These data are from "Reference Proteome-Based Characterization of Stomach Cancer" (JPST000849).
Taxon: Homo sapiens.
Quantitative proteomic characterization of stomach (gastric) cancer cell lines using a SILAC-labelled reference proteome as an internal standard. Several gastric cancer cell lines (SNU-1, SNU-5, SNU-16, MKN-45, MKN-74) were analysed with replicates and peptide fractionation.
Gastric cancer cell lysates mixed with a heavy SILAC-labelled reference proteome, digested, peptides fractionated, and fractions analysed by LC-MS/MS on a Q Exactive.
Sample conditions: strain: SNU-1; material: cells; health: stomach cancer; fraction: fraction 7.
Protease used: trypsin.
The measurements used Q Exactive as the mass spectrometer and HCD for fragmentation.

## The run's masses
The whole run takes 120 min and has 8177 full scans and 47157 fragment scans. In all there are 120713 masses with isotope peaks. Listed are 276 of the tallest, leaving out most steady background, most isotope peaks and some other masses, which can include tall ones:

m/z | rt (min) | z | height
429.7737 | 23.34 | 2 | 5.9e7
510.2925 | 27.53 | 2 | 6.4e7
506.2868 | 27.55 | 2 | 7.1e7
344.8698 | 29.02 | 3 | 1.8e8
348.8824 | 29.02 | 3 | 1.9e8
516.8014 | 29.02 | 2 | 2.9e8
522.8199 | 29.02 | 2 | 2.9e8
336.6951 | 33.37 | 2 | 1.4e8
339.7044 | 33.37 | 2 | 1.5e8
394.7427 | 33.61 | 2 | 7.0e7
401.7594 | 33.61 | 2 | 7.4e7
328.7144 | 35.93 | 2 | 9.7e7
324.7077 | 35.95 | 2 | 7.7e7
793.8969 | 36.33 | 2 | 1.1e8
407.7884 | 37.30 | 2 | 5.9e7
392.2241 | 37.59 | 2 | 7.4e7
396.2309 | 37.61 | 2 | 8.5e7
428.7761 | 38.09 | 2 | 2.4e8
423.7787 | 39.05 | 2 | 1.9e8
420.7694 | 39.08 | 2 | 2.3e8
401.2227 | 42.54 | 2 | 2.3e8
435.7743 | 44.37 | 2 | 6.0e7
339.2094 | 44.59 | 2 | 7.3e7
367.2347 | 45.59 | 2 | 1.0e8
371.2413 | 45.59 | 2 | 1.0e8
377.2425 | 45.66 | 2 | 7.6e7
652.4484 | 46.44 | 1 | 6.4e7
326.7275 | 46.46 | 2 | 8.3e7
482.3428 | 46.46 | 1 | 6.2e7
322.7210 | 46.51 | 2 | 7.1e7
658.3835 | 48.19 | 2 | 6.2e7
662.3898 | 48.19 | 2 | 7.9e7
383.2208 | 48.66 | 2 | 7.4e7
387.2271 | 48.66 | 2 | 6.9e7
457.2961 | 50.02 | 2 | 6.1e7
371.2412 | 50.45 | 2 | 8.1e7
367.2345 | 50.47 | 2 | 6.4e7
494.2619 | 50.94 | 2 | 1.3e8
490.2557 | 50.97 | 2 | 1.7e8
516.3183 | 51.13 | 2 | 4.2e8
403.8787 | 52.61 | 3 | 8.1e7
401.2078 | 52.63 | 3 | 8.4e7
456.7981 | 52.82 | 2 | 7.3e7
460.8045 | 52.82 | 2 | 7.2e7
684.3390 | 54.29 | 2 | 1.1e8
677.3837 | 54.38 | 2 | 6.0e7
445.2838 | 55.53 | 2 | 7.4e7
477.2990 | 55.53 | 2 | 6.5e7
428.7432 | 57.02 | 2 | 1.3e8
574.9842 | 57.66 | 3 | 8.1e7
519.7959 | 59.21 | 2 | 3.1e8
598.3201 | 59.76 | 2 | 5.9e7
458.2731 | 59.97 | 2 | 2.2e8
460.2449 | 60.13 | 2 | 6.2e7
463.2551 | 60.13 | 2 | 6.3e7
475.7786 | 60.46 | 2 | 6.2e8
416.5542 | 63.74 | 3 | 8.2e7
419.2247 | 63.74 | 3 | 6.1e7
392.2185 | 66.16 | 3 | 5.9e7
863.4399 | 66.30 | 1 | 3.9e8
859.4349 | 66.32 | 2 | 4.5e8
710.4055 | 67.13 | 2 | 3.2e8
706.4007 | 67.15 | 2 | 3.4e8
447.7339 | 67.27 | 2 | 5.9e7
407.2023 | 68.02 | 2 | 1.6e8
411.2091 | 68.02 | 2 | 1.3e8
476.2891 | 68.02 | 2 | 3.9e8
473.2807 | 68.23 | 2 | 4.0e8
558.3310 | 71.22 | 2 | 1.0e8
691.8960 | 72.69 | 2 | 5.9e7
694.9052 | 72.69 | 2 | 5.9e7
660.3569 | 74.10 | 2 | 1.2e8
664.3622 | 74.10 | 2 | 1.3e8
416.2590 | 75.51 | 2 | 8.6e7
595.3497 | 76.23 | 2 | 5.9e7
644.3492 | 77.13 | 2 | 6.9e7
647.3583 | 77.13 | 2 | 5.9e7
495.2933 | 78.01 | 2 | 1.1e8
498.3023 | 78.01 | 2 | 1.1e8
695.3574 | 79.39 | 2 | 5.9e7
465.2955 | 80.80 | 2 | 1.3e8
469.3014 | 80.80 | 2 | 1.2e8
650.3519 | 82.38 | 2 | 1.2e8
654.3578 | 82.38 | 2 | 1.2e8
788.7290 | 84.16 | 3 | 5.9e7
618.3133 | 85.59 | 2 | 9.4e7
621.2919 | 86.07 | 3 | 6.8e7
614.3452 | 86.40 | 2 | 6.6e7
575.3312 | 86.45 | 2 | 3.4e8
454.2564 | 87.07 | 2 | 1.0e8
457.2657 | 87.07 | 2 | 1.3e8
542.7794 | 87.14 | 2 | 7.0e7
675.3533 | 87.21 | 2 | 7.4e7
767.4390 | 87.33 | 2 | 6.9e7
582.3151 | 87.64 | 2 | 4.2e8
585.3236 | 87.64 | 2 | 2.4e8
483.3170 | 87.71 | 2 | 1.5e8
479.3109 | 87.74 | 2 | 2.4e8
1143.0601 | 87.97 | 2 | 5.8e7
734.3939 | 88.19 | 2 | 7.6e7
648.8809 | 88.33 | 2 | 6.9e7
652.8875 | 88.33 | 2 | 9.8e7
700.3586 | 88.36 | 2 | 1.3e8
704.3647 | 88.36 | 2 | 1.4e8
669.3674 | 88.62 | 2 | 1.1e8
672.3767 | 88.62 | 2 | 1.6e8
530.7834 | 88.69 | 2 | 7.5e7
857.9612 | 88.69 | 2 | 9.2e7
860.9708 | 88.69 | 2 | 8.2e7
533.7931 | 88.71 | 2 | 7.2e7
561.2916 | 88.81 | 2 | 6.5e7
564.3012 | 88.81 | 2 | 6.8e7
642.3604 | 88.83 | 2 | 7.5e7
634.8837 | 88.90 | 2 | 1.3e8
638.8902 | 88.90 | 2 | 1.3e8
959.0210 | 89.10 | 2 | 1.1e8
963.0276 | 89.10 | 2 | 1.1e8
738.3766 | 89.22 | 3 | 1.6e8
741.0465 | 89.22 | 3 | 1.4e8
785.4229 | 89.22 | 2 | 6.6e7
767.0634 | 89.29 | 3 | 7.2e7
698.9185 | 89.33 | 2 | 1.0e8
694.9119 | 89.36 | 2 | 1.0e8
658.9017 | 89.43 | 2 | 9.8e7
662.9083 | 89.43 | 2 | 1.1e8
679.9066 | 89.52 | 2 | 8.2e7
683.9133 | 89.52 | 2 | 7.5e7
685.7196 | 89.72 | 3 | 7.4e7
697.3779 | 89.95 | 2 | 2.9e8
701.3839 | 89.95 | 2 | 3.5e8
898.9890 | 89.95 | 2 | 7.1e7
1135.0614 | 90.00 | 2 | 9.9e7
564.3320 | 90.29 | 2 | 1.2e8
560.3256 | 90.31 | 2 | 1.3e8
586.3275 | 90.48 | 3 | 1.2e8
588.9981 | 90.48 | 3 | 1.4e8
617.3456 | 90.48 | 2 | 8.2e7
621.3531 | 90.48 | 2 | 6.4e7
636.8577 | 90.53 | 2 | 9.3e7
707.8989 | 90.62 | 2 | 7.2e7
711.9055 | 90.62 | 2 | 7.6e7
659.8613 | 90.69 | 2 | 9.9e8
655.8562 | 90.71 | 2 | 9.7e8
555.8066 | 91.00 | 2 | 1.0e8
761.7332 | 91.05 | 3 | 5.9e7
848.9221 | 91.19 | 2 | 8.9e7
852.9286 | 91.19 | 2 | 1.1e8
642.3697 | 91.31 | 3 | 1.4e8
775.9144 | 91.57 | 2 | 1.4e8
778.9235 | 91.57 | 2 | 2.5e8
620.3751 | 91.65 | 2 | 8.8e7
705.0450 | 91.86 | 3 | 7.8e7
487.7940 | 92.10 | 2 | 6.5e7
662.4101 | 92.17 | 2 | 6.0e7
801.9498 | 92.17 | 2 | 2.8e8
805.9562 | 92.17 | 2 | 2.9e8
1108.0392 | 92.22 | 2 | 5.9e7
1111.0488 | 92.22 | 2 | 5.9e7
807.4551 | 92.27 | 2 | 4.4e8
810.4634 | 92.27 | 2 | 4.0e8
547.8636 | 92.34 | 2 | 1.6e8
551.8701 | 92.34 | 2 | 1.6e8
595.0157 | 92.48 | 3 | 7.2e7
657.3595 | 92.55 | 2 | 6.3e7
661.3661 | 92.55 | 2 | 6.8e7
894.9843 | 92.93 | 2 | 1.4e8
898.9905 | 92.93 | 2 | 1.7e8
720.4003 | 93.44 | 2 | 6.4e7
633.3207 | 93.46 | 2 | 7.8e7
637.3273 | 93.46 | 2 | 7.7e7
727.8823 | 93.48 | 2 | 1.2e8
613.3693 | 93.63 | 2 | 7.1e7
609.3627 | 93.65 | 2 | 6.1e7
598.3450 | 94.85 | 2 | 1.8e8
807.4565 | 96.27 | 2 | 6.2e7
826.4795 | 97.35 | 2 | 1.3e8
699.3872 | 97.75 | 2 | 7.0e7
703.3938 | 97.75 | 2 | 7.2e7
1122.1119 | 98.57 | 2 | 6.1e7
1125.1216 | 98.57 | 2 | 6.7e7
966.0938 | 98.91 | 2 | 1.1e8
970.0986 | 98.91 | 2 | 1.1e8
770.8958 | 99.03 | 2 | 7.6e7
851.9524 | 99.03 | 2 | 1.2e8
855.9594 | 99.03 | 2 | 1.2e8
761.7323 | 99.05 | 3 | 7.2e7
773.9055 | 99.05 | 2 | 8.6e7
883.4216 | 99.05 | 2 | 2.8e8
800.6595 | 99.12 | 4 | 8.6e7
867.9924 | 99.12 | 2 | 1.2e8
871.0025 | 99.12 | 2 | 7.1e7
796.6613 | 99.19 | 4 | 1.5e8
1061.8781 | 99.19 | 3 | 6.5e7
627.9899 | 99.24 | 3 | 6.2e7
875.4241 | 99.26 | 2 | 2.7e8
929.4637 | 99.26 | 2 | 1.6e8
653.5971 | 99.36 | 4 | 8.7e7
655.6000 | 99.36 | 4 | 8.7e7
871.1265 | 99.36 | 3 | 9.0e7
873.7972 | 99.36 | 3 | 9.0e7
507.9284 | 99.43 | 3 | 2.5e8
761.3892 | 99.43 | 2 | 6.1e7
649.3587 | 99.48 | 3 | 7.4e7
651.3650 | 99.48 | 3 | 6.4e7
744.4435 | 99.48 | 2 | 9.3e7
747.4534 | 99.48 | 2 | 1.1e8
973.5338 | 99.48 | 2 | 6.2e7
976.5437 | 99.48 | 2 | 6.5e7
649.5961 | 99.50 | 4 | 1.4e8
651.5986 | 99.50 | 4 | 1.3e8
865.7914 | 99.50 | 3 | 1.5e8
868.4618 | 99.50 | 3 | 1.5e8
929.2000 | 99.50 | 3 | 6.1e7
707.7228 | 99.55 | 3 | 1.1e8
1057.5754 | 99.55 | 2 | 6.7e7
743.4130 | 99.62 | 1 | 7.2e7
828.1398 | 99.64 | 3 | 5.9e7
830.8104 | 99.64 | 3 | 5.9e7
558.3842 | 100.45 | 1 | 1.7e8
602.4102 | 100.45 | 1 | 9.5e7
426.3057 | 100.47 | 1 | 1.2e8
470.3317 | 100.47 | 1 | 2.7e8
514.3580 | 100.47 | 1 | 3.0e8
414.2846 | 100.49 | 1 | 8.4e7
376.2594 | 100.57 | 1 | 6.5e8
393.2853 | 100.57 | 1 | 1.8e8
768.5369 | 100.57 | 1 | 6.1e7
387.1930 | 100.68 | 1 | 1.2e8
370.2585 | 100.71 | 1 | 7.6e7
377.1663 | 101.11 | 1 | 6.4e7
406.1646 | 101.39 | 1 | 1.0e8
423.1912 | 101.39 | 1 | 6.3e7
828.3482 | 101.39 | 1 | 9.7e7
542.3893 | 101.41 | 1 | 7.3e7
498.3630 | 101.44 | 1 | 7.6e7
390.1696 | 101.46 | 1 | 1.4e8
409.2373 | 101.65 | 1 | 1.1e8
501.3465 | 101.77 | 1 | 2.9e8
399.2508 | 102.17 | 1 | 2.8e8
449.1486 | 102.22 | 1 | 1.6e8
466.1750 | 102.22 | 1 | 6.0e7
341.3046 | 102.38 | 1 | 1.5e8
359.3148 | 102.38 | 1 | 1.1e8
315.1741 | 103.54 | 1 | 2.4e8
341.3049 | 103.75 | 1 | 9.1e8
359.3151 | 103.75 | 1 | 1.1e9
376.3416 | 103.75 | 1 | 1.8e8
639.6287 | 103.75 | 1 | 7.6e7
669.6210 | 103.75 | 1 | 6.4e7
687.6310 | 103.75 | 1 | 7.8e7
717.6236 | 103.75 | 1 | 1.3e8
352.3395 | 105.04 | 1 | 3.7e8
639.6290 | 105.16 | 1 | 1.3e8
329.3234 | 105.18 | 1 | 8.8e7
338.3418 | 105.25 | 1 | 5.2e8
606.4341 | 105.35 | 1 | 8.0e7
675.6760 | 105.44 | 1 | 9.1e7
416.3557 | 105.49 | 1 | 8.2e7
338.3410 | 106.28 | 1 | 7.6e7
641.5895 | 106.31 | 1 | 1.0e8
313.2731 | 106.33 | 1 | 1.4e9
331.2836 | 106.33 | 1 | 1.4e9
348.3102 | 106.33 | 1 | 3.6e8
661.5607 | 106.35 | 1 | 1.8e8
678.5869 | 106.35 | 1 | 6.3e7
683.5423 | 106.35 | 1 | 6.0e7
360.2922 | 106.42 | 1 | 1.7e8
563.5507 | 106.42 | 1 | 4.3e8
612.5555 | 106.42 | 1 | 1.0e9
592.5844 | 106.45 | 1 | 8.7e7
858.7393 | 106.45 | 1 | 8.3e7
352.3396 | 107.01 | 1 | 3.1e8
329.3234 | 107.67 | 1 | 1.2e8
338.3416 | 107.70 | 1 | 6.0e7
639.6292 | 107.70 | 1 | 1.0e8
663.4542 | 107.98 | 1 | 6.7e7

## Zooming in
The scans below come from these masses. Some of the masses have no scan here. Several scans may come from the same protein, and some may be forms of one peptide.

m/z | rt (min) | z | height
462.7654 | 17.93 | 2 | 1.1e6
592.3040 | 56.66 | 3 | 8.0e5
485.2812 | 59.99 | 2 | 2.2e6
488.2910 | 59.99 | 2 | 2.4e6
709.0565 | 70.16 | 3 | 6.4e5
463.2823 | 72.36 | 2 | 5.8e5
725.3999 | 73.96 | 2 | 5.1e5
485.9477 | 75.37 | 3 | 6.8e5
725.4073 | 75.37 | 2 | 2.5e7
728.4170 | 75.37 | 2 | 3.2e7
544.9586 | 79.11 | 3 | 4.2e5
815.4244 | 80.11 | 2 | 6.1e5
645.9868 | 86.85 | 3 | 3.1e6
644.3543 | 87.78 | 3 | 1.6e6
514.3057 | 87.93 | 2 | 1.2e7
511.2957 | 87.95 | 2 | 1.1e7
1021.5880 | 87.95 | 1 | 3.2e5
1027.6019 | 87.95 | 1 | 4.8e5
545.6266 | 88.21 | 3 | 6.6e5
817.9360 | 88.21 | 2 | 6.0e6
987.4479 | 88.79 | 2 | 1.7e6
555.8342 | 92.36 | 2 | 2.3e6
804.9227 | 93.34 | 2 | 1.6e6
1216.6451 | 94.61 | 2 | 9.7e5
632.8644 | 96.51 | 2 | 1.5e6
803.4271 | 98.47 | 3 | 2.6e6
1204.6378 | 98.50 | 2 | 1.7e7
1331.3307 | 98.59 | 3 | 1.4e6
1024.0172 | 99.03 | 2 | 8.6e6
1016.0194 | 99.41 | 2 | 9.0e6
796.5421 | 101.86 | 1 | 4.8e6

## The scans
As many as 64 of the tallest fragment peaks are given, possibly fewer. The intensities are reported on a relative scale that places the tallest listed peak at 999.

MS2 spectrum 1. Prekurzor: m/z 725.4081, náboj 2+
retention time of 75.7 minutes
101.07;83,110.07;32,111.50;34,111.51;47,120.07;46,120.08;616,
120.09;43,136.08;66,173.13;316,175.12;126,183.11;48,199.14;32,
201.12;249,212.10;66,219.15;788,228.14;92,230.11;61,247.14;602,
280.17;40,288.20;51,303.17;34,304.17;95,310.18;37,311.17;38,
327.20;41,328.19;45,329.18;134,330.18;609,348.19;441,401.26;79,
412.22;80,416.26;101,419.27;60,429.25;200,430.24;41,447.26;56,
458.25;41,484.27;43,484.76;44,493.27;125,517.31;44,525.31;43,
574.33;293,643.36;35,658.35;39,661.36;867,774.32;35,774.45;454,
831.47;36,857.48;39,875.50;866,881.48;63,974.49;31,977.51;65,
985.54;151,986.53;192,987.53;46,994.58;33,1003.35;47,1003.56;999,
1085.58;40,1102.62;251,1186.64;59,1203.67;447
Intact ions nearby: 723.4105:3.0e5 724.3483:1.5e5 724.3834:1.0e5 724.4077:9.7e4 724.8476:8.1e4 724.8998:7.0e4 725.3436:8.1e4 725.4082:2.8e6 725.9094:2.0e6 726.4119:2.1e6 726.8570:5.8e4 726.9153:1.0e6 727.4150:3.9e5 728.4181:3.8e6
What it could be: {"FVTVQTISGTGALR": "99%"}
Assigned peaks: 1003.56 (y10), 661.36 (y7), 875.50 (y9), 219.15 (a2), 120.08 (imm(F)), 330.18 (b3-H2O), 247.14 (b2), 774.45 (y8), 1203.67 (y12), 348.19 (b3), 173.13 (internal VT-CO), 574.33 (y6), 1102.62 (y11), 201.12 (internal VT), 429.25 (b4-H2O), 986.53 (y10-NH3), 985.54 (y10-H2O), 329.18 (internal TVQ), 175.12 (y1), 493.27 (y10-H2O++), 416.26 (y4), 228.14 (internal VQ), 101.07 (imm(Q)), 212.10 (internal QT-H2O), 230.11 (internal QT), 419.27 (a4), 1186.64 (y12-NH3), 447.26 (b4), 288.20 (y2), 183.11 (internal VT-H2O), 517.31 (y5), 658.35 (b6-H2O), 311.17 (internal TVQ-H2O), 643.36 (y7-H2O)

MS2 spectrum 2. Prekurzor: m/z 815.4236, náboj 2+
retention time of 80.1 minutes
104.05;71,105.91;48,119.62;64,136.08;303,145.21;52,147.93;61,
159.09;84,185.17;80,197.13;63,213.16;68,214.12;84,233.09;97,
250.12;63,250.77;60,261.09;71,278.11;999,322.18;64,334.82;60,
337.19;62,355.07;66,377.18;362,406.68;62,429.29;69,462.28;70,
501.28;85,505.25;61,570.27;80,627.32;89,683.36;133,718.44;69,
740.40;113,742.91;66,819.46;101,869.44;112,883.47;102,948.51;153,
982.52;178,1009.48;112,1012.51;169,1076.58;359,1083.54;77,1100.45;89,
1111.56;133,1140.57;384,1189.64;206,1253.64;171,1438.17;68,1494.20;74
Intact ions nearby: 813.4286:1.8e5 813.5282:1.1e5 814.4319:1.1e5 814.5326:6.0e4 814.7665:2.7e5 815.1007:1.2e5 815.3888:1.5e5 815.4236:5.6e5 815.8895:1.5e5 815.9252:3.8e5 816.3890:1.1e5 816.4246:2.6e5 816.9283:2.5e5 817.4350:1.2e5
What it could be: {"YNVLGAETVLNQM[Oxidation]R[Label:13C(6)]": "99%"}
Assigned peaks: 278.11 (b2), 1140.57 (y10), 377.18 (b3), 136.08 (imm(Y)), 1253.64 (y11), 1012.51 (y8), 948.51 (y8-CH4SO), 683.36 (y5), 883.47 (y7), 214.12 (internal NV), 185.17 (internal VL-CO), 570.27 (y4), 1083.54 (y9), 104.05 (imm(M)), 261.09 (b2-NH3), 213.16 (internal VL), 250.12 (a2)

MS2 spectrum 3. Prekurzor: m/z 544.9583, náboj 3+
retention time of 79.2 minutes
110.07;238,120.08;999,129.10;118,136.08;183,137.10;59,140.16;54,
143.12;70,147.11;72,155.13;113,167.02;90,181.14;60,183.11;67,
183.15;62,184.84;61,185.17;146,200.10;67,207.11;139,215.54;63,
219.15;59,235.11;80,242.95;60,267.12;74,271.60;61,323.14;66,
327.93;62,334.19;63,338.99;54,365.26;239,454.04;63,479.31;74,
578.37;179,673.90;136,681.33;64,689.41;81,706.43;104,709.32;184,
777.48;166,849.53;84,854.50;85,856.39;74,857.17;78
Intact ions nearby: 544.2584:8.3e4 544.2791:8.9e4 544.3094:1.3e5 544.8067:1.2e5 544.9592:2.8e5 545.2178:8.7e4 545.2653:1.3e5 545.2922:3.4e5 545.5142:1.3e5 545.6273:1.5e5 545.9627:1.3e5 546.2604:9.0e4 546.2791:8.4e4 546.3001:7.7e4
What it could be: {"GQHLSDAFAQVNPLK[Label:13C(6)15N(2)]": "99%"}
Assigned peaks: 120.08 (imm(F)), 365.26 (y3), 110.07 (imm(H)), 709.32 (b7), 578.37 (y5), 777.48 (y7), 155.13 (y1), 706.43 (y6), 689.41 (y6-NH3), 479.31 (y4), 856.39 (b8), 200.10 (internal AQ), 323.14 (b3), 681.33 (a7)

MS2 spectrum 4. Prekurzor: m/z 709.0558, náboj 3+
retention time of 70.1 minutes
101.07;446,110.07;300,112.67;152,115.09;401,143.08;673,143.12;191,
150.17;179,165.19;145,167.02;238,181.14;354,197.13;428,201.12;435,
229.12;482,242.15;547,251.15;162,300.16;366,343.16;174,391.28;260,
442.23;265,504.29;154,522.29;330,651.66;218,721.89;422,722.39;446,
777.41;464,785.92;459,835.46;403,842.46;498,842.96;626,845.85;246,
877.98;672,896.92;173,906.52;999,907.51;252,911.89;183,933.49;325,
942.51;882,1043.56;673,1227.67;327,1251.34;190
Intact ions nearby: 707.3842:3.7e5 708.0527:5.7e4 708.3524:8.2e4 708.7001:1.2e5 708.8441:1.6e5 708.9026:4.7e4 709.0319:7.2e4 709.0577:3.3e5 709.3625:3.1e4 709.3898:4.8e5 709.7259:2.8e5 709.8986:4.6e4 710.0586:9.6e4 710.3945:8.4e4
What it could be: {"AAVEALQSQALHATSQQPLR[Label:13C(6)]": "99%"}
Assigned peaks: 906.52 (y8), 942.51 (y17++), 143.08 (b2), 1043.56 (y9), 877.98 (y16++), 842.96 (y15++ isotope), 242.15 (b3), 842.46 (y15++), 229.12 (internal VE), 777.41 (y14-NH3++), 785.92 (y14++), 722.39 (y13++ isotope), 101.07 (imm(Q)), 201.12 (internal VE-CO), 721.89 (y13++), 835.46 (y7), 115.09 (a2), 300.16 (internal AVE), 181.14 (y1), 522.29 (y9++), 1227.67 (y11), 933.49 (y17-H2O++), 110.07 (imm(H)), 442.23 (b5), 391.28 (y3), 251.15 (internal LH)

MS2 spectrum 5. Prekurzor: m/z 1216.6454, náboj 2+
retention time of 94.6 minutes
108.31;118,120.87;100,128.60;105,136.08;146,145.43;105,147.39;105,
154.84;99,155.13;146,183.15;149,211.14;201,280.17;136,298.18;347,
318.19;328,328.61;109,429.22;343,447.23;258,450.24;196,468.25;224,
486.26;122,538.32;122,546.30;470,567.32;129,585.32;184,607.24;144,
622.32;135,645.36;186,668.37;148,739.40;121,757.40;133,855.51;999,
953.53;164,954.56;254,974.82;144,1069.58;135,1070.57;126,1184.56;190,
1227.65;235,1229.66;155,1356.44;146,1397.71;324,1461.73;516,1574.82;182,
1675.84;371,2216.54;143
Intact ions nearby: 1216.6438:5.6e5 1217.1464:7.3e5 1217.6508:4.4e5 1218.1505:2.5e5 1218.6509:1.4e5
What it could be: {"ATPLSSTVTLSM[Oxidation]SADVPLVVEYK[Label:13C(6)15N(2)]": "99%"}
Assigned peaks: 855.51 (y7), 1461.73 (y13), 546.30 (y4), 298.18 (internal PLS), 429.22 (y3-H2O), 318.19 (y2), 447.23 (y3), 954.56 (y8), 1227.65 (y11), 211.14 (internal PL), 645.36 (y5), 585.32 (internal PLSSTV), 1574.82 (y14), 953.53 (b10-H2O), 183.15 (internal PL-CO), 136.08 (imm(Y)), 155.13 (y1), 280.17 (internal PLS-H2O), 1069.58 (y9), 757.40 (b8), 538.32 (internal PLVVE), 486.26 (internal PLSST), 739.40 (b8-H2O)

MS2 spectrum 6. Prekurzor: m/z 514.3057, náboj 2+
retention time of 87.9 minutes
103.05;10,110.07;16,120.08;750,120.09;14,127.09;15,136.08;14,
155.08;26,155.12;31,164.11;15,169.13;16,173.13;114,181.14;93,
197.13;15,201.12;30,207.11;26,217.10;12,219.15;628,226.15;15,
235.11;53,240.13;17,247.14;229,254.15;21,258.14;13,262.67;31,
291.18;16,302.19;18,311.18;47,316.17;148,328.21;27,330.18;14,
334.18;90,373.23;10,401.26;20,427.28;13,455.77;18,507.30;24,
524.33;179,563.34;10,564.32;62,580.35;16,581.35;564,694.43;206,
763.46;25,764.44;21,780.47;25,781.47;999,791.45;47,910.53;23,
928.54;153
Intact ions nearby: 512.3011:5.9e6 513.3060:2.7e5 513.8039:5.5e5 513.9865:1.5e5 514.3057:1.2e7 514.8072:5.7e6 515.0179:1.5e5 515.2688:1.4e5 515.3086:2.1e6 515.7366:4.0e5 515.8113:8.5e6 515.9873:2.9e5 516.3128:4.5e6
What it could be: {"VFSIGPVFR[Label:13C(6)]": "99%"}
Assigned peaks: 781.47 (y7), 120.08 (imm(F)), 219.15 (a2), 581.35 (y5), 247.14 (b2), 694.43 (y6), 524.33 (y4), 928.54 (y8), 316.17 (b3-H2O), 173.13 (internal SI-CO), 181.14 (y1), 334.18 (b3), 564.32 (y5-NH3), 235.11 (internal FS), 311.18 (y2-NH3), 262.67 (y4++), 201.12 (internal SI), 328.21 (y2), 207.11 (internal FS-CO), 155.08 (internal GP), 763.46 (y7-H2O), 507.30 (y4-NH3), 910.53 (y8-H2O), 254.15 (internal GPV), 764.44 (y7-NH3), 455.77 (y8-H2O++), 240.13 (internal SIG-H2O), 291.18 (y5++), 169.13 (internal PV-CO), 164.11 (y1-NH3), 127.09 (internal GP-CO), 197.13 (internal PV), 258.14 (internal SIG), 427.28 (y3), 217.10 (internal FS-H2O)

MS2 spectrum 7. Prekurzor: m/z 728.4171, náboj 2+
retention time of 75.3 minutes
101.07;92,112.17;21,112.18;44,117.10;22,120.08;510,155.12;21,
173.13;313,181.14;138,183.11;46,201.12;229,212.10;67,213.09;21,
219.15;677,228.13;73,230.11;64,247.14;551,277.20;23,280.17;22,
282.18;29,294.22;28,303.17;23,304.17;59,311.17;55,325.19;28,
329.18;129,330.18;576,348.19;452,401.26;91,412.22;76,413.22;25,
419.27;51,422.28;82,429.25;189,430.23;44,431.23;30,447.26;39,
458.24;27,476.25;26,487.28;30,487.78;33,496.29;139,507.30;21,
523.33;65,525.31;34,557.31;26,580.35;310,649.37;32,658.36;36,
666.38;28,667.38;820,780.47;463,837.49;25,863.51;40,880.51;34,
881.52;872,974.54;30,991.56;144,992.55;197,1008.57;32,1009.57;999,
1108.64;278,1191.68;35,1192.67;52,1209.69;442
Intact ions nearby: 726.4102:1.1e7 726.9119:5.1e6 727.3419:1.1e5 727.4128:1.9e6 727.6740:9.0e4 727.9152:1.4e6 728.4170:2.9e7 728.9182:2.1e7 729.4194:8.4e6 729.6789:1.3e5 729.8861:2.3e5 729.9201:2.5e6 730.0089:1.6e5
Compared with scan 1, this peptide measures about 6.02 Da heavier. Recurring here: that scan's b2, b3 and b4. Moved by the same mass: scan 1's y1 to 181.14, y2 to 294.22, y4 to 422.28, y5 to 523.33, y6 to 580.35.
What it could be: {"FVTVQTISGTGALR[Label:13C(6)]": "99%"}
Assigned peaks: 1009.57 (y10), 881.52 (y9), 667.38 (y7), 219.15 (a2), 330.18 (b3-H2O), 247.14 (b2), 120.08 (imm(F)), 780.47 (y8), 348.19 (b3), 1209.69 (y12), 173.13 (internal VT-CO), 580.35 (y6), 1108.64 (y11), 201.12 (internal VT), 992.55 (y10-NH3), 429.25 (b4-H2O), 991.56 (y10-H2O), 496.29 (y10-H2O++), 181.14 (y1), 329.18 (internal TVQ), 101.07 (imm(Q)), 422.28 (y4), 228.13 (internal VQ), 212.10 (internal QT-H2O), 523.33 (y5), 230.11 (internal QT), 311.17 (internal TVQ-H2O), 1192.67 (y12-NH3), 419.27 (a4), 183.11 (internal VT-H2O), 863.51 (y9-H2O), 447.26 (b4), 658.36 (b6-H2O), 1191.68 (y12-H2O), 649.37 (y7-H2O), 294.22 (y2), 325.19 (y7-H2O++), 557.31 (b5-H2O), 277.20 (y2-NH3)

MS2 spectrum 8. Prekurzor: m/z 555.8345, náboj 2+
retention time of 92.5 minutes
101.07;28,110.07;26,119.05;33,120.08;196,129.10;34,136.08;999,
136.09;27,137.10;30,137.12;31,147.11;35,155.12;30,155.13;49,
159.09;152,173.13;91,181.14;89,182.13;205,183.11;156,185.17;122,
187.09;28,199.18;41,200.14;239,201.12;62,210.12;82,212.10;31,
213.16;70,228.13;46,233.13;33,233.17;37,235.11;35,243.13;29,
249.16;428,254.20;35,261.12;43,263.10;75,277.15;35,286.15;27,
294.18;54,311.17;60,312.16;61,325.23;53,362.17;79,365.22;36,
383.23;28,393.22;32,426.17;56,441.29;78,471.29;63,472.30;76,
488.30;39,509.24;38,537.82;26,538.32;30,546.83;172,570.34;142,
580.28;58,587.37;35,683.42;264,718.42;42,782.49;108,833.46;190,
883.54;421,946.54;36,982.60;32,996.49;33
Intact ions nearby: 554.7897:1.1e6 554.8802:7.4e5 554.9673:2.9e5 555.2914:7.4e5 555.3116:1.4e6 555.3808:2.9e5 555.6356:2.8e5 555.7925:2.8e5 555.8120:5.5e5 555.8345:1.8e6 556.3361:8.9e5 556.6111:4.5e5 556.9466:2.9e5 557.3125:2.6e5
What it could be: {"QVTVLELFR[Label:13C(6)]": "99%"}
Assigned peaks: 883.54 (y7), 683.42 (y5), 200.14 (a2), 120.08 (imm(F)), 546.83 (parent-H2O++), 570.34 (y4), 782.49 (y6), 181.14 (y1), 210.12 (b2-H2O), 441.29 (y3), 312.16 (b3-NH3), 311.17 (b3-H2O), 228.13 (b2), 277.15 (y4-NH3++), 982.60 (y8), 101.07 (a1)

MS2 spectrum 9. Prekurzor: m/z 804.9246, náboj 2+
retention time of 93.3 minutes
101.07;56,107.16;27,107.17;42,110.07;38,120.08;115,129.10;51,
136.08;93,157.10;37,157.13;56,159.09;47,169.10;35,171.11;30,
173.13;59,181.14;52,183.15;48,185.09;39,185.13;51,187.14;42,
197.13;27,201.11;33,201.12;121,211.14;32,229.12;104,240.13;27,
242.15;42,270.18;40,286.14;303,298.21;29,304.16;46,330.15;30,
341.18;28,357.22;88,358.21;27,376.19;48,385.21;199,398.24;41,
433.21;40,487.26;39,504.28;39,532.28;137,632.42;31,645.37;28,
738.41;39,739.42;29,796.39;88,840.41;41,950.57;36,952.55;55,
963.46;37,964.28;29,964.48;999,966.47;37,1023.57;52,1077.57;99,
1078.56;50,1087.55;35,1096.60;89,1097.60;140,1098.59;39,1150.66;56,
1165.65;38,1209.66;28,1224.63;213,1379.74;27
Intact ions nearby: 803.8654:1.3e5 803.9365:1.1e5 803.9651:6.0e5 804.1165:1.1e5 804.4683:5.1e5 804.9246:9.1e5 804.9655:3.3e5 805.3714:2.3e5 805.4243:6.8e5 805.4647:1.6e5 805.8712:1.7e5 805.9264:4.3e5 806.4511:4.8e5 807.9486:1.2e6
What it could be: {"DLGVFIPAPMAQGMR[Label:13C(6)]": "99%"}
Assigned peaks: 964.48 (y9), 286.14 (b3), 1224.63 (y11), 385.21 (b4), 532.28 (b5), 201.12 (a2), 120.08 (imm(F)), 229.12 (b2), 1077.57 (y10), 357.22 (a4), 796.39 (y7), 101.07 (imm(Q)), 181.14 (y1), 129.10 (internal GV-CO), 183.15 (internal IP-CO), 304.16 (internal GVF), 270.18 (internal LGV), 504.28 (a5), 157.10 (internal GV), 169.10 (internal PA), 211.14 (internal IP), 171.11 (internal LG), 645.37 (b6), 358.21 (internal FIP)

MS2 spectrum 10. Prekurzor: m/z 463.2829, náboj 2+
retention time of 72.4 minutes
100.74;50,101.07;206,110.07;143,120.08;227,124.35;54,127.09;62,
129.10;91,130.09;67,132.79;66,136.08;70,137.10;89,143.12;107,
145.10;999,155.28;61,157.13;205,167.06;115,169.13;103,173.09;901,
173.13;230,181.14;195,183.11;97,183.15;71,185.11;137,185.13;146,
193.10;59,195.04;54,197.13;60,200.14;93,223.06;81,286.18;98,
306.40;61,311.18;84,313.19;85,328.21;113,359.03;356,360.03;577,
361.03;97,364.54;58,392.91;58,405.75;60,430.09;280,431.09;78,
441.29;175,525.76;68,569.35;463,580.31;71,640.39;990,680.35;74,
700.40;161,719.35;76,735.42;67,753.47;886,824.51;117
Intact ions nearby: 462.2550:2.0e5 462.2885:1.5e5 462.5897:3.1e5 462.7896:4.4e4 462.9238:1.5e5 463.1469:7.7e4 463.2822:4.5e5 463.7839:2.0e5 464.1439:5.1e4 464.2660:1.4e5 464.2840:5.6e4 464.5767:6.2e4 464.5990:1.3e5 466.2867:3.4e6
What it could be: {"TALAQIFR[Label:13C(6)]": "99%"}
Assigned peaks: 145.10 (a2), 640.39 (y5), 173.09 (b2), 753.47 (y6), 569.35 (y4), 120.08 (imm(F)), 101.07 (imm(Q)), 157.13 (internal AL-CO), 181.14 (y1), 441.29 (y3), 185.13 (internal AL), 824.51 (y7), 328.21 (y2), 286.18 (b3), 313.19 (internal LAQ), 311.18 (y2-NH3)

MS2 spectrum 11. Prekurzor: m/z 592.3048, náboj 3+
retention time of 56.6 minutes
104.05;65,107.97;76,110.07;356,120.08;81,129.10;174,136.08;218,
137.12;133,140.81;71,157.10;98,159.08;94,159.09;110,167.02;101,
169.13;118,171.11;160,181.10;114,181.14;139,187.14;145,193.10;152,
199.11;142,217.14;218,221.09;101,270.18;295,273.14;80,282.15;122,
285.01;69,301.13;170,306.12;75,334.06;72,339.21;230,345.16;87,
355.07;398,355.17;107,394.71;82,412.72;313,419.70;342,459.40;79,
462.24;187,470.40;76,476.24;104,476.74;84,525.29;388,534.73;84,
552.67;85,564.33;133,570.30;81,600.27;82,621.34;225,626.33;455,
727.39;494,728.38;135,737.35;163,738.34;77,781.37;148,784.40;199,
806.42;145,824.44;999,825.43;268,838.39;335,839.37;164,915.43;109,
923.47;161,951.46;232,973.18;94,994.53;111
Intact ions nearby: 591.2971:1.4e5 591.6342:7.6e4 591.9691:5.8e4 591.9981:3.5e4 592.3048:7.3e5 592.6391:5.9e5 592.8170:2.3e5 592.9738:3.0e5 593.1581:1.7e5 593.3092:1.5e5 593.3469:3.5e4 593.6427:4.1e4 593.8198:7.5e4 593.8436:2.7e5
What it could be: {"LTHYHEGLPTTWGTR[Label:13C(6)]": "99%"}
Assigned peaks: 824.44 (y7), 727.39 (y6), 626.33 (y5), 525.29 (y4), 110.07 (imm(H)), 419.70 (b7++), 838.39 (b7), 412.72 (y7++), 951.46 (b8), 339.21 (y3), 136.08 (imm(Y)), 301.13 (internal HY), 923.47 (a8), 171.11 (internal GL), 781.37 (b6), 187.14 (a2), 806.42 (y7-H2O), 199.11 (internal PT), 181.14 (y1), 181.10 (internal PT-H2O), 994.53 (y9), 159.09 (imm(W)), 476.24 (b8++), 159.08 (internal GT), 345.16 (internal TWG), 273.14 (internal HY-CO)

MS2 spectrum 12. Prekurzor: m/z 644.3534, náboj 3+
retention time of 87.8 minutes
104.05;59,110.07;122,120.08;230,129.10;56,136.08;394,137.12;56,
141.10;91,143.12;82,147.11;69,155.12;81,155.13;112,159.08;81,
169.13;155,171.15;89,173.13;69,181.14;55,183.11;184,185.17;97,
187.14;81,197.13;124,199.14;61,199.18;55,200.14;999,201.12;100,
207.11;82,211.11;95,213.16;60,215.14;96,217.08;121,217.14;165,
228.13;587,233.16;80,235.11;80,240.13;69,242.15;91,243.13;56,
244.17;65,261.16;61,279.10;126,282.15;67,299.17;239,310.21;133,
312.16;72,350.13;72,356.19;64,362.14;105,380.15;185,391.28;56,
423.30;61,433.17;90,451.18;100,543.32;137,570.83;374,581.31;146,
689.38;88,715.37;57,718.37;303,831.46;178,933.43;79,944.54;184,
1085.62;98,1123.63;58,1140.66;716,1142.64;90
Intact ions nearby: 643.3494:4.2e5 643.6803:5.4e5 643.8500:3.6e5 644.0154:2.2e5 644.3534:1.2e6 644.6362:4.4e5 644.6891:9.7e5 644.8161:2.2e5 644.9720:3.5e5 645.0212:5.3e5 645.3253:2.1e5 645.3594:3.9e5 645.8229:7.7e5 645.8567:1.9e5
What it could be: {"NLAYDTLPVLIHGNGPTK[Label:13C(6)15N(2)]": "90%"}
Assigned peaks: 200.14 (a2), 1140.66 (y11), 228.13 (b2), 136.08 (imm(Y)), 570.83 (y11++), 718.37 (y7), 299.17 (b3), 380.15 (internal YDT), 944.54 (y9), 831.46 (y8), 169.13 (internal PV-CO), 581.31 (y6), 310.21 (internal LPV), 279.10 (internal YD), 197.13 (internal PV), 110.07 (imm(H)), 217.08 (internal DT), 155.13 (y1), 362.14 (internal YDT-H2O), 451.18 (internal AYDT), 185.17 (internal VL-CO), 215.14 (internal TL), 211.11 (b2-NH3), 207.11 (internal AY-CO), 187.14 (internal TL-CO), 235.11 (internal AY), 350.13 (internal AYD), 282.15 (b3-NH3), 423.30 (internal LPVL), 213.16 (internal VL), 1123.63 (y11-NH3), 137.12 (y1-H2O)

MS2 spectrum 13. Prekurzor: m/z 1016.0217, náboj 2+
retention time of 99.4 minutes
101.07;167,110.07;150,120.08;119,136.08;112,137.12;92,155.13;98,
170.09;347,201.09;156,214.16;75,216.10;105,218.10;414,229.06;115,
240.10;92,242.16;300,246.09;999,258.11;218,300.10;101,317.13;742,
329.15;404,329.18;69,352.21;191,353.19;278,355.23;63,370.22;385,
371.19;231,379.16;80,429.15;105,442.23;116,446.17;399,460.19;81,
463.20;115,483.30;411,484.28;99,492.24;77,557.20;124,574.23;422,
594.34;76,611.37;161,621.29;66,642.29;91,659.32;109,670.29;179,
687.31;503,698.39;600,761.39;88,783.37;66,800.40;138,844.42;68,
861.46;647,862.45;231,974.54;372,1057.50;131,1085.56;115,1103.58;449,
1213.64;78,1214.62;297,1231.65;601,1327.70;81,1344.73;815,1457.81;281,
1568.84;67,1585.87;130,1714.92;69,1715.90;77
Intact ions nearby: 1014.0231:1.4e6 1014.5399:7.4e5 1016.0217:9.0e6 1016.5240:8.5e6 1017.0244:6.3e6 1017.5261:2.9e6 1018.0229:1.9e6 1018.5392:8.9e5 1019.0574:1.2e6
What it could be: {"NMAEQIIQEIYSQIQSK[Label:13C(6)15N(2)]": "99%"}
Assigned peaks: 246.09 (b2), 1344.73 (y11), 317.13 (b3), 861.46 (y7), 1231.65 (y10), 698.39 (y6), 687.31 (b6), 1103.58 (y9), 574.23 (b5), 218.10 (a2), 483.30 (y4), 329.15 (internal AEQ), 446.17 (b4), 370.22 (y3), 974.54 (y8), 242.16 (y2), 1214.62 (y10-NH3), 1457.81 (y12), 353.19 (y3-NH3), 371.19 (internal EQI), 258.11 (internal EQ), 352.21 (y3-H2O), 670.29 (b6-NH3), 101.07 (imm(Q)), 611.37 (y5), 201.09 (internal AE), 800.40 (b7), 1057.50 (b9), 1585.87 (y13), 557.20 (b5-NH3), 442.23 (internal AEQI), 229.06 (b2-NH3), 136.08 (imm(Y)), 659.32 (a6), 216.10 (internal SQ), 429.15 (b4-NH3), 300.10 (b3-NH3), 484.28 (internal EQII), 155.13 (y1), 137.12 (y1-H2O), 240.10 (internal EQ-H2O), 460.19 (internal MAEQ), 1327.70 (y11-NH3), 379.16 (internal YSQ), 1213.64 (y10-H2O), 492.24 (internal IYSQ), 594.34 (y5-NH3), 1714.92 (y14), 329.18 (internal SQI), 844.42 (y7-NH3), 1568.84 (y13-NH3), 783.37 (b7-NH3), 355.23 (internal QII)

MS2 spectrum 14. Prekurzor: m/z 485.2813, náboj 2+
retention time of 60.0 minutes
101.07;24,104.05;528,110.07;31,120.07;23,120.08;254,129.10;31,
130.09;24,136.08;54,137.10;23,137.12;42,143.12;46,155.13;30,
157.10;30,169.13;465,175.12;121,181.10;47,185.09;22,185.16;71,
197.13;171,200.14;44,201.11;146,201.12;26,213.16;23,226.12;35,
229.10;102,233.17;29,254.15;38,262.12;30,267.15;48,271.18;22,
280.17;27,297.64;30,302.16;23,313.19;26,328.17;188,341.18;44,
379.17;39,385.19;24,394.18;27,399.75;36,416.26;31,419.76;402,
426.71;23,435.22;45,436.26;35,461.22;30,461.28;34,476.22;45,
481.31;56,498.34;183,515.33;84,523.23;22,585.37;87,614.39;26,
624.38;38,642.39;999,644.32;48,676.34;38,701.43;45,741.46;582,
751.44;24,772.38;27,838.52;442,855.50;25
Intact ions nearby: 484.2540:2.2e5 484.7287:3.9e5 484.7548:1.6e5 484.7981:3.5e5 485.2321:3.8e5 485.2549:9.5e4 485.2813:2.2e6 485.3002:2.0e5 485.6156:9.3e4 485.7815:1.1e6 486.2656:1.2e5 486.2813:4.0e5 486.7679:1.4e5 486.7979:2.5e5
What it could be: {"MPVGSPLLR": "99%"}
Assigned peaks: 642.39 (y6), 741.46 (y7), 104.05 (imm(M)), 169.13 (internal PV-CO), 838.52 (y8), 419.76 (y8++), 328.17 (b3), 498.34 (y4), 197.13 (internal PV), 201.11 (a2), 175.12 (y1), 229.10 (b2), 585.37 (y5), 481.31 (y4-NH3), 341.18 (internal PVGS), 624.38 (y6-H2O), 254.15 (internal PVG), 129.10 (internal VG-CO), 157.10 (internal VG), 313.19 (y6-NH3++), 185.09 (internal SP), 271.18 (y2-NH3)

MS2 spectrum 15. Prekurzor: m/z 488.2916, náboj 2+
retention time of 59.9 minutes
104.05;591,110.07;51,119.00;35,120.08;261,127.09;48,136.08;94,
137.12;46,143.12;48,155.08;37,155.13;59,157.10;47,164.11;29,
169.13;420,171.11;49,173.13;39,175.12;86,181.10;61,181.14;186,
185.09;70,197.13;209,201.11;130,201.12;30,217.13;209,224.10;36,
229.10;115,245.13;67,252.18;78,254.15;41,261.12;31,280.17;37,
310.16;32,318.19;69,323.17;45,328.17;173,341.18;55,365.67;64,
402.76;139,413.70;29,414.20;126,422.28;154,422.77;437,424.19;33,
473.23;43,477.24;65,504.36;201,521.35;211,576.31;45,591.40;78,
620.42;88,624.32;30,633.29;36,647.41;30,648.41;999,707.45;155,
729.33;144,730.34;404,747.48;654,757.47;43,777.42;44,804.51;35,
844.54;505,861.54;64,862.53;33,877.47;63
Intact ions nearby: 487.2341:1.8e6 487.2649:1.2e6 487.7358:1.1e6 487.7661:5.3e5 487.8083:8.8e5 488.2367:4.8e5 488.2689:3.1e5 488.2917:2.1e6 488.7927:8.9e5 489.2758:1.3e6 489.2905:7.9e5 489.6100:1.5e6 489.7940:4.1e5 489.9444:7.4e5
Compared with scan 14, the neutral mass is about 6.02 Da heavier. Recurring here: that scan's b2 and b3. Shifted by that mass: scan 14's y1 to 181.14, y4 to 504.36, y5 to 591.40, y6 to 648.41, y7 to 747.48.
What it could be: {"MPVGSPLLR[Label:13C(6)]": "99%"}
Assigned peaks: 648.41 (y6), 747.48 (y7), 104.05 (imm(M)), 844.54 (y8), 422.77 (y8++), 169.13 (internal PV-CO), 197.13 (internal PV), 504.36 (y4), 181.14 (y1), 328.17 (b3), 201.11 (a2), 229.10 (b2), 591.40 (y5), 185.09 (internal SP), 341.18 (internal PVGS), 157.10 (internal VG), 254.15 (internal PVG), 310.16 (b3-H2O), 164.11 (y1-NH3)

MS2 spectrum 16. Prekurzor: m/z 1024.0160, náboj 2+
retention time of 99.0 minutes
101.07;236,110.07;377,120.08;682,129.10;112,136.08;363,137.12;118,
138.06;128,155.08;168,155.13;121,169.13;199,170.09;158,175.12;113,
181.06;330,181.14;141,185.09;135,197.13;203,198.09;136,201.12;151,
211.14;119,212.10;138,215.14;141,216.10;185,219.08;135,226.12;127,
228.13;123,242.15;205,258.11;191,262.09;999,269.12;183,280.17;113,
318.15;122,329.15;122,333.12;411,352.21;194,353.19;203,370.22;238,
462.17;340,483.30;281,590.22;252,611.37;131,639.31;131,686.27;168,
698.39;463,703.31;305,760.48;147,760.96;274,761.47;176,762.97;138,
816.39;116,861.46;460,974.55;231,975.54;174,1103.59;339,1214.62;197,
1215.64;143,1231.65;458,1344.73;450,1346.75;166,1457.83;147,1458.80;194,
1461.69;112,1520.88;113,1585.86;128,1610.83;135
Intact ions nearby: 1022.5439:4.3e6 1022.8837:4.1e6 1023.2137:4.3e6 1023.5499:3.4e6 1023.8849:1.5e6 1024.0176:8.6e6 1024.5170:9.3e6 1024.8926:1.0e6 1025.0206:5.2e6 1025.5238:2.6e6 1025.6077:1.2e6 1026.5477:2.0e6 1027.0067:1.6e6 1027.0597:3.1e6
Relative to scan 13, the neutral mass is about 15.99 Da heavier. Recurring here: that scan's y6, y7, y8, y9, y10, y11, y12 and y13. Shifted by that mass: that scan's b2 to 262.09, b3 to 333.12, b4 to 462.17, b5 to 590.22, b6 to 703.31.
What it could be: {"NM[Oxidation]AEQIIQEIYSQIQSK[Label:13C(6)15N(2)]": "99%"}
Assigned peaks: 262.09 (b2), 698.39 (y6), 861.46 (y7), 1231.65 (y10), 1344.73 (y11), 333.12 (b3), 136.08 (imm(Y)), 462.17 (b4), 1103.59 (y9), 703.31 (b6), 483.30 (y4), 590.22 (b5), 370.22 (y3), 101.07 (imm(Q)), 974.55 (y8), 353.19 (y3-NH3), 1214.62 (y10-NH3), 352.21 (y3-H2O), 258.11 (internal EQ), 216.10 (internal SQ), 269.12 (b3-CH4SO), 686.27 (b6-NH3), 1457.83 (y12), 198.09 (b2-CH4SO), 219.08 (internal M[Oxidation]A), 639.31 (b6-CH4SO), 611.37 (y5), 1585.86 (y13), 329.15 (internal AEQ), 155.13 (y1), 137.12 (y1-H2O), 816.39 (b7)

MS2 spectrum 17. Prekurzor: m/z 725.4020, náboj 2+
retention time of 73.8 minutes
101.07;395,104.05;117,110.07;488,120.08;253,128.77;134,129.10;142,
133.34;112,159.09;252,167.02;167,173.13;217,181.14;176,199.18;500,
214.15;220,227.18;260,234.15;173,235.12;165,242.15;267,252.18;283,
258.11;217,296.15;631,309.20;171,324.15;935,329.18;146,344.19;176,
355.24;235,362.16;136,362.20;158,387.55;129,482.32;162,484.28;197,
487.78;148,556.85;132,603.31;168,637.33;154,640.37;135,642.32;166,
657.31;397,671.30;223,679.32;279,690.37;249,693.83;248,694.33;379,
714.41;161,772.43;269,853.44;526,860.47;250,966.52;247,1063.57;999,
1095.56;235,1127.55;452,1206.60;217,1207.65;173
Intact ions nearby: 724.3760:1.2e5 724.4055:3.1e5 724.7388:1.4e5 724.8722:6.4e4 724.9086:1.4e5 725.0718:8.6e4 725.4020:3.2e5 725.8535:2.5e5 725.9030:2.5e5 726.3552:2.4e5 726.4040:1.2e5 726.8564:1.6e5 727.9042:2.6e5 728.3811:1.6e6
What it could be: {"IIQEIYSQIQSK": "99%"}
Assigned peaks: 853.44 (y7), 199.18 (a2), 101.07 (imm(Q)), 227.18 (b2), 690.37 (y6), 966.52 (y8), 1095.56 (y9), 355.24 (b3), 1206.60 (y10-NH3), 484.28 (b4), 344.19 (y3-H2O), 234.15 (y2), 603.31 (y10-H2O++), 362.20 (y3), 329.18 (internal SQI), 129.10 (y1-H2O)

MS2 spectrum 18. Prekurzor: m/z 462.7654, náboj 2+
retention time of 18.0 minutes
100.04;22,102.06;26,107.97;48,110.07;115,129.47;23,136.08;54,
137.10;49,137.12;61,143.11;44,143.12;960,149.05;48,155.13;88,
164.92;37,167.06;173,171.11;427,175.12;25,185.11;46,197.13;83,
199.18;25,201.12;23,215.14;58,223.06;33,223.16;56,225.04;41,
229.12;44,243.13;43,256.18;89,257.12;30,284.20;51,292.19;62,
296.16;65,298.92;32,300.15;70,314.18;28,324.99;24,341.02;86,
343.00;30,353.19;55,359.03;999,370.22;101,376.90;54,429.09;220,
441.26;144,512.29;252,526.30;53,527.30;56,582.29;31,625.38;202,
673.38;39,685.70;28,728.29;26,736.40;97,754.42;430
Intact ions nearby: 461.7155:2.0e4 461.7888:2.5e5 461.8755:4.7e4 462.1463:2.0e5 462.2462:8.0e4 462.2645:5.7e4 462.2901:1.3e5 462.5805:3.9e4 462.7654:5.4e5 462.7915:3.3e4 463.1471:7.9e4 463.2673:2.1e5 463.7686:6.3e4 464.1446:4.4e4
What it could be: {"AVELAANTK[Label:13C(6)15N(2)]": "99%"}
Assigned peaks: 143.12 (a2), 754.42 (y7), 171.11 (b2), 512.29 (y5), 625.38 (y6), 441.26 (y4), 370.22 (y3), 736.40 (y7-H2O), 256.18 (y2), 155.13 (y1), 300.15 (b3), 137.12 (y1-H2O), 215.14 (internal EL-CO), 353.19 (y3-NH3), 229.12 (internal VE), 243.13 (internal EL), 257.12 (internal AAN), 102.06 (imm(E)), 201.12 (internal VE-CO)

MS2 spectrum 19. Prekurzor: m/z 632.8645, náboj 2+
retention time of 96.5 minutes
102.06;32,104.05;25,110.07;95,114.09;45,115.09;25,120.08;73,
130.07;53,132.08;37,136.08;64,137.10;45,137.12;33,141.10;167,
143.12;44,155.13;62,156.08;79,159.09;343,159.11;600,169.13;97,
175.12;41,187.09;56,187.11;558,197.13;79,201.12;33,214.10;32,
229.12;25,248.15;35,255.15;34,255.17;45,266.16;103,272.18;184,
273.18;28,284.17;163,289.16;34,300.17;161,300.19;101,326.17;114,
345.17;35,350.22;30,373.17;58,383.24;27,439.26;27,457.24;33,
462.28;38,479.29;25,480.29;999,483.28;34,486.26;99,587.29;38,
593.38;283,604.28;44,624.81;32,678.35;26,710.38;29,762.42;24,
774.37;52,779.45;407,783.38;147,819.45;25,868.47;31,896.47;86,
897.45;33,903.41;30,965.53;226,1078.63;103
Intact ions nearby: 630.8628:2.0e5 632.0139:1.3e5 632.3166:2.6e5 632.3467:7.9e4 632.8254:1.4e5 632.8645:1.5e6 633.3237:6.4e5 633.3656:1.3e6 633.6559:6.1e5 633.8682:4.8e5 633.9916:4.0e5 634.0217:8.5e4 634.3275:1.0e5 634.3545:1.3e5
What it could be: {"SVLWWLPVEK[Label:13C(6)15N(2)]": "99%"}
Assigned peaks: 480.29 (y4), 159.11 (a2), 187.11 (b2), 779.45 (y6), 159.09 (imm(W)), 593.38 (y5), 965.53 (y7), 272.18 (internal LW-CO), 284.17 (y2), 300.17 (internal LW), 326.17 (internal PVE), 1078.63 (y8), 266.16 (y2-H2O), 300.19 (b3), 169.13 (internal PV-CO), 197.13 (internal PV), 155.13 (y1), 373.17 (internal WW), 462.28 (y4-H2O), 345.17 (internal WW-CO), 483.28 (y7++), 137.12 (y1-H2O), 201.12 (internal VE-CO), 102.06 (imm(E)), 383.24 (y3), 439.26 (internal LPVE), 229.12 (internal VE)

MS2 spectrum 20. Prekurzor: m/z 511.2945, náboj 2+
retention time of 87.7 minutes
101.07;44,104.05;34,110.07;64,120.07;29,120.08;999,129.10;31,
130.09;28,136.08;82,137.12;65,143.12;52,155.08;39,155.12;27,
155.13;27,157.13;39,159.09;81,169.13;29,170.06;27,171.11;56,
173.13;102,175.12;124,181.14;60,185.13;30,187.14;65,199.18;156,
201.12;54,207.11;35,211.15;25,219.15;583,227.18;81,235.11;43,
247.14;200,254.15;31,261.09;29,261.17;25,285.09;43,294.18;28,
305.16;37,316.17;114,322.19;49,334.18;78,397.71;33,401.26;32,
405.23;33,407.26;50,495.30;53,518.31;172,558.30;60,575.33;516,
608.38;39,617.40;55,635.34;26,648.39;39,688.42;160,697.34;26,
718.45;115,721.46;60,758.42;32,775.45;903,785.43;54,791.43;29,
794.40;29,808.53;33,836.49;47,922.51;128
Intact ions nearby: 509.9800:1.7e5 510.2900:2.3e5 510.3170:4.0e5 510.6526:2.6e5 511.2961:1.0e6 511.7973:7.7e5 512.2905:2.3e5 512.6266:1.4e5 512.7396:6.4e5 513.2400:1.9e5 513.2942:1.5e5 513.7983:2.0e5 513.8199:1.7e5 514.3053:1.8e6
Compared with scan 6, the neutral mass is about 6.02 Da lighter. Shared peaks include that scan's b2 and b3. Moved by the same mass: that scan's y1 to 175.12, y2 to 322.19, y4 to 518.31, y5 to 575.33, y6 to 688.42.
What it could be: {"VFSIGPVFR": "99%"}
Assigned peaks: 120.08 (imm(F)), 775.45 (y7), 219.15 (a2), 575.33 (y5), 247.14 (b2), 518.31 (y4), 688.42 (y6), 922.51 (y8), 175.12 (y1), 316.17 (b3-H2O), 173.13 (internal SI-CO), 334.18 (b3), 558.30 (y5-NH3), 171.11 (internal IG), 201.12 (internal SI), 143.12 (internal IG-CO), 322.19 (y2), 235.11 (internal FS), 155.08 (internal GP), 305.16 (y2-NH3), 207.11 (internal FS-CO), 758.42 (y7-NH3), 254.15 (internal GPV)

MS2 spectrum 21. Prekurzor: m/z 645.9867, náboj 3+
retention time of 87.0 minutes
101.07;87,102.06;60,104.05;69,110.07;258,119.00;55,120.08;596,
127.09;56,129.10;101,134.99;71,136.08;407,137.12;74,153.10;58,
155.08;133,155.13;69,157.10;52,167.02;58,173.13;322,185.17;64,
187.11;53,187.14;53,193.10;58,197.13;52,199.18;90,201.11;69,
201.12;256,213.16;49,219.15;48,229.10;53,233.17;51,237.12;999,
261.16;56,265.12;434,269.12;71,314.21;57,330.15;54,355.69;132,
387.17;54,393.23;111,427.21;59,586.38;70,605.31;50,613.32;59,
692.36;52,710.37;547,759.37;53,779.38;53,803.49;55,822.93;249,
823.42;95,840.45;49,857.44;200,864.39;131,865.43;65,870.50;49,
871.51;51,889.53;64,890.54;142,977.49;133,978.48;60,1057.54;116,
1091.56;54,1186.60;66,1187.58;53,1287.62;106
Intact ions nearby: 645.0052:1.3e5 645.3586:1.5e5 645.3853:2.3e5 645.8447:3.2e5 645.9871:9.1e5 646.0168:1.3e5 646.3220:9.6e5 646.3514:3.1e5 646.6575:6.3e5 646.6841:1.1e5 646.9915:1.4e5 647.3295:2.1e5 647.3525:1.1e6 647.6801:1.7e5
What it could be: {"TYVGPMTESLFPGYHTK[Label:13C(6)15N(2)]": "99%"}
Assigned peaks: 237.12 (a2), 120.08 (imm(F)), 710.37 (y6), 265.12 (b2), 136.08 (imm(Y)), 173.13 (internal SL-CO), 110.07 (imm(H)), 201.12 (internal SL), 857.44 (y7), 155.08 (internal GP), 355.69 (y6++), 1057.54 (y9), 393.23 (y3), 129.10 (internal VG-CO), 137.12 (y1-H2O), 104.05 (imm(M)), 155.13 (y1), 201.11 (internal PM-CO), 1186.60 (y10), 102.06 (imm(E)), 613.32 (y5), 127.09 (internal GP-CO), 261.16 (internal LF), 330.15 (internal PMT), 387.17 (internal GPMT), 229.10 (internal PM), 157.10 (internal VG), 692.36 (y6-H2O), 233.17 (internal LF-CO)

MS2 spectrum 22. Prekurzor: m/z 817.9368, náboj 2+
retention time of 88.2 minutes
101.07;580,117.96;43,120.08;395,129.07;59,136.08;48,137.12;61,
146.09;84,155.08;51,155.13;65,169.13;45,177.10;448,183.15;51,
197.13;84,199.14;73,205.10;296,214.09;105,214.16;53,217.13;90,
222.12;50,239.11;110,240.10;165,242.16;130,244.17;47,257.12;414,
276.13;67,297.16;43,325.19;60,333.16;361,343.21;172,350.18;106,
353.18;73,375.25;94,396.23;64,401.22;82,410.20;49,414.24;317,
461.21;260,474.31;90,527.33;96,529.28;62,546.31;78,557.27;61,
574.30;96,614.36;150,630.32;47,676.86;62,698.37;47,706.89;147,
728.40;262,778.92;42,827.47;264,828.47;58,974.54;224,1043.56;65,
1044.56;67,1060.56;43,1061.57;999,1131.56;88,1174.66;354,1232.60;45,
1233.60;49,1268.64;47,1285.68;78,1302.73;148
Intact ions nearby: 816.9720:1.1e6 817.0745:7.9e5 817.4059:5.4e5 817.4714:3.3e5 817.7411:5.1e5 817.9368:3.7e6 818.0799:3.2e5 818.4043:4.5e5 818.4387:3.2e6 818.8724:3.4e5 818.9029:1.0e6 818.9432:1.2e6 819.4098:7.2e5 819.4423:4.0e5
What it could be: {"GFQQISFVNSIATSK[Label:13C(6)15N(2)]": "99%"}
Assigned peaks: 1061.57 (y10), 101.07 (imm(Q)), 177.10 (a2), 257.12 (internal QQ), 120.08 (imm(F)), 333.16 (b3), 1174.66 (y11), 414.24 (y4), 205.10 (b2), 827.47 (y8), 728.40 (y7), 461.21 (b4), 974.54 (y9), 343.21 (y3), 614.36 (y6), 1302.73 (y12), 706.89 (y13-H2O++), 242.16 (y2), 574.30 (b5), 527.33 (y5), 1285.68 (y12-NH3), 1044.56 (y10-NH3), 276.13 (internal FQ), 155.13 (y1), 1043.56 (y10-H2O), 396.23 (y4-H2O), 137.12 (y1-H2O), 557.27 (b5-NH3)

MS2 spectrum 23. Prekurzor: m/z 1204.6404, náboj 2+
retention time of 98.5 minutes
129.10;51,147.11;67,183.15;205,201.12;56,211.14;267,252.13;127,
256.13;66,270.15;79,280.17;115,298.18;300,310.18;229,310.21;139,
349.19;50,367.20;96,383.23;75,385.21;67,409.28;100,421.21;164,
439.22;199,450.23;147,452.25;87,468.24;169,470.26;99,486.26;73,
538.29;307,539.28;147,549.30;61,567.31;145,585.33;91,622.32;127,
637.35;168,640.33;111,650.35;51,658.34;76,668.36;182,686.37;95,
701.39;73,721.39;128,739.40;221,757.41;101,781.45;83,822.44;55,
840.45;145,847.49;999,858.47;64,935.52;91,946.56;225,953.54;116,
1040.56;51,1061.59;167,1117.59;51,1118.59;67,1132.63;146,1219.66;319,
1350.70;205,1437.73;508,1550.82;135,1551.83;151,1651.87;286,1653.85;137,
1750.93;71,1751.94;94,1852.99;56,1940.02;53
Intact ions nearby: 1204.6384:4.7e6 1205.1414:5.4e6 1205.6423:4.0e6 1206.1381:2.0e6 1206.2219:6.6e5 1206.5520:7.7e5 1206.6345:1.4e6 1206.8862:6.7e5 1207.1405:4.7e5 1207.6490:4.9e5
Against scan 5, the neutral mass is about 24.01 Da lighter. Recurring here: scan 5's b8. Moved by the same mass: that scan's y13 to 1437.73, y14 to 1550.82.
What it could be: {"ATPLSSTVTLSMSADVPLVVEYK": "99%"}
Assigned peaks: 847.49 (y7), 1437.73 (y13), 1219.66 (y11), 538.29 (y4), 298.18 (internal PLS), 1651.87 (y15), 211.14 (internal PL), 310.18 (y2), 946.56 (y8), 739.40 (b8-H2O), 1350.70 (y12), 183.15 (internal PL-CO), 439.22 (y3), 637.35 (y5), 1061.59 (y9), 421.21 (y3-H2O), 1551.83 (y14 isotope), 539.28 (b6-H2O), 1132.63 (y10), 840.45 (b9-H2O), 310.21 (internal VPL), 1550.82 (y14), 252.13 (b3-H2O), 953.54 (b10-H2O), 280.17 (internal PLS-H2O), 640.33 (b7-H2O), 757.41 (b8), 409.28 (internal VPLV), 470.26 (b5), 1751.94 (y16 isotope), 585.33 (internal PLSSTV), 452.25 (b5-H2O), 270.15 (b3), 658.34 (b7), 383.23 (b4), 486.26 (internal PLSST), 701.39 (internal PLVVEY), 1750.93 (y16), 1118.59 (y21++), 385.21 (internal PLSS), 147.11 (y1), 858.47 (b9), 1852.99 (b19-H2O), 201.12 (internal LS), 129.10 (y1-H2O), 1040.56 (b11-H2O)

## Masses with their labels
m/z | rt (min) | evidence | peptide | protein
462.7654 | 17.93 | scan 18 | AVELAANTK[Label:13C(6)15N(2)] | TKT
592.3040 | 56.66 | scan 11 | LTHYHEGLPTTWGTR[Label:13C(6)] | PLOD3
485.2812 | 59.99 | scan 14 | MPVGSPLLR | MRPS18A
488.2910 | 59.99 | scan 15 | MPVGSPLLR[Label:13C(6)] | MRPS18A
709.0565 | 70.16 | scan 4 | AAVEALQSQALHATSQQPLR[Label:13C(6)] | SEPTIN8
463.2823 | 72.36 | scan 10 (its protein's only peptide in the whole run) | TALAQIFR[Label:13C(6)] | IFT27 (rests on one peptide)
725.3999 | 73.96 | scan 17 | IIQEIYSQIQSK | TKT
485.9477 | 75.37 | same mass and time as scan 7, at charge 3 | FVTVQTISGTGALR[Label:13C(6)] | GOT2
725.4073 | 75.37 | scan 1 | FVTVQTISGTGALR | GOT2
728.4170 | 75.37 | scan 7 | FVTVQTISGTGALR[Label:13C(6)] | GOT2
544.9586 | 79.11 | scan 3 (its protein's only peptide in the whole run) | GQHLSDAFAQVNPLK[Label:13C(6)15N(2)] | GSTT1 (rests on one peptide)
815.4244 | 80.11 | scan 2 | YNVLGAETVLNQM[Oxidation]R[Label:13C(6)] | HNRNPUL2
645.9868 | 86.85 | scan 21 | TYVGPMTESLFPGYHTK[Label:13C(6)15N(2)] | PLOD3
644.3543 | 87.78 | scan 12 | NLAYDTLPVLIHGNGPTK[Label:13C(6)15N(2)] | PLOD1
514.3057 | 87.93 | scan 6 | VFSIGPVFR[Label:13C(6)] | DARS1
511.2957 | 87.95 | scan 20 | VFSIGPVFR | DARS1
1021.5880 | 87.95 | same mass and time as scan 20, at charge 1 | VFSIGPVFR | DARS1
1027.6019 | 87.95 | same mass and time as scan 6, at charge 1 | VFSIGPVFR[Label:13C(6)] | DARS1
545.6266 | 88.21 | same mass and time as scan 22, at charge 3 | GFQQISFVNSIATSK[Label:13C(6)15N(2)] | TOP2A
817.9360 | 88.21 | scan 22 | GFQQISFVNSIATSK[Label:13C(6)15N(2)] | TOP2A
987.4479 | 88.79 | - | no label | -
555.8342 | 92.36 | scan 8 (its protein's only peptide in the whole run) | QVTVLELFR[Label:13C(6)] | SLC2A14 (or a close relative) (rests on one peptide)
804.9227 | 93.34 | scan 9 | DLGVFIPAPMAQGMR[Label:13C(6)] | EIF4G2
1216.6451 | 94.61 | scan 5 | ATPLSSTVTLSM[Oxidation]SADVPLVVEYK[Label:13C(6)15N(2)] | PCNA
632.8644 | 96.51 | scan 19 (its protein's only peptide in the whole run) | SVLWWLPVEK[Label:13C(6)15N(2)] | SUMF2 (rests on one peptide)
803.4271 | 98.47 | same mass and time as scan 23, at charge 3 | ATPLSSTVTLSMSADVPLVVEYK | PCNA
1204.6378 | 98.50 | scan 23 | ATPLSSTVTLSMSADVPLVVEYK | PCNA
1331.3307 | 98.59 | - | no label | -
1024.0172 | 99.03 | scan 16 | NM[Oxidation]AEQIIQEIYSQIQSK[Label:13C(6)15N(2)] | TKT
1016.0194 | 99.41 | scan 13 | NMAEQIIQEIYSQIQSK[Label:13C(6)15N(2)] | TKT
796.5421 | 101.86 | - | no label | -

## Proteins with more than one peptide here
- Scans 11 and 21: 2 peptides of Multifunctional procollagen lysine hydroxylase and glycosyltransferase LH3 (PLOD3, O60568). These scans cover residues 629-645 and 715-729 of its 738 residues.
- Scans 13, 16, 17 and 18: 3 peptides of Transketolase (TKT, P29401). These scans cover residues 265-281 and 457-465 of its 623 residues.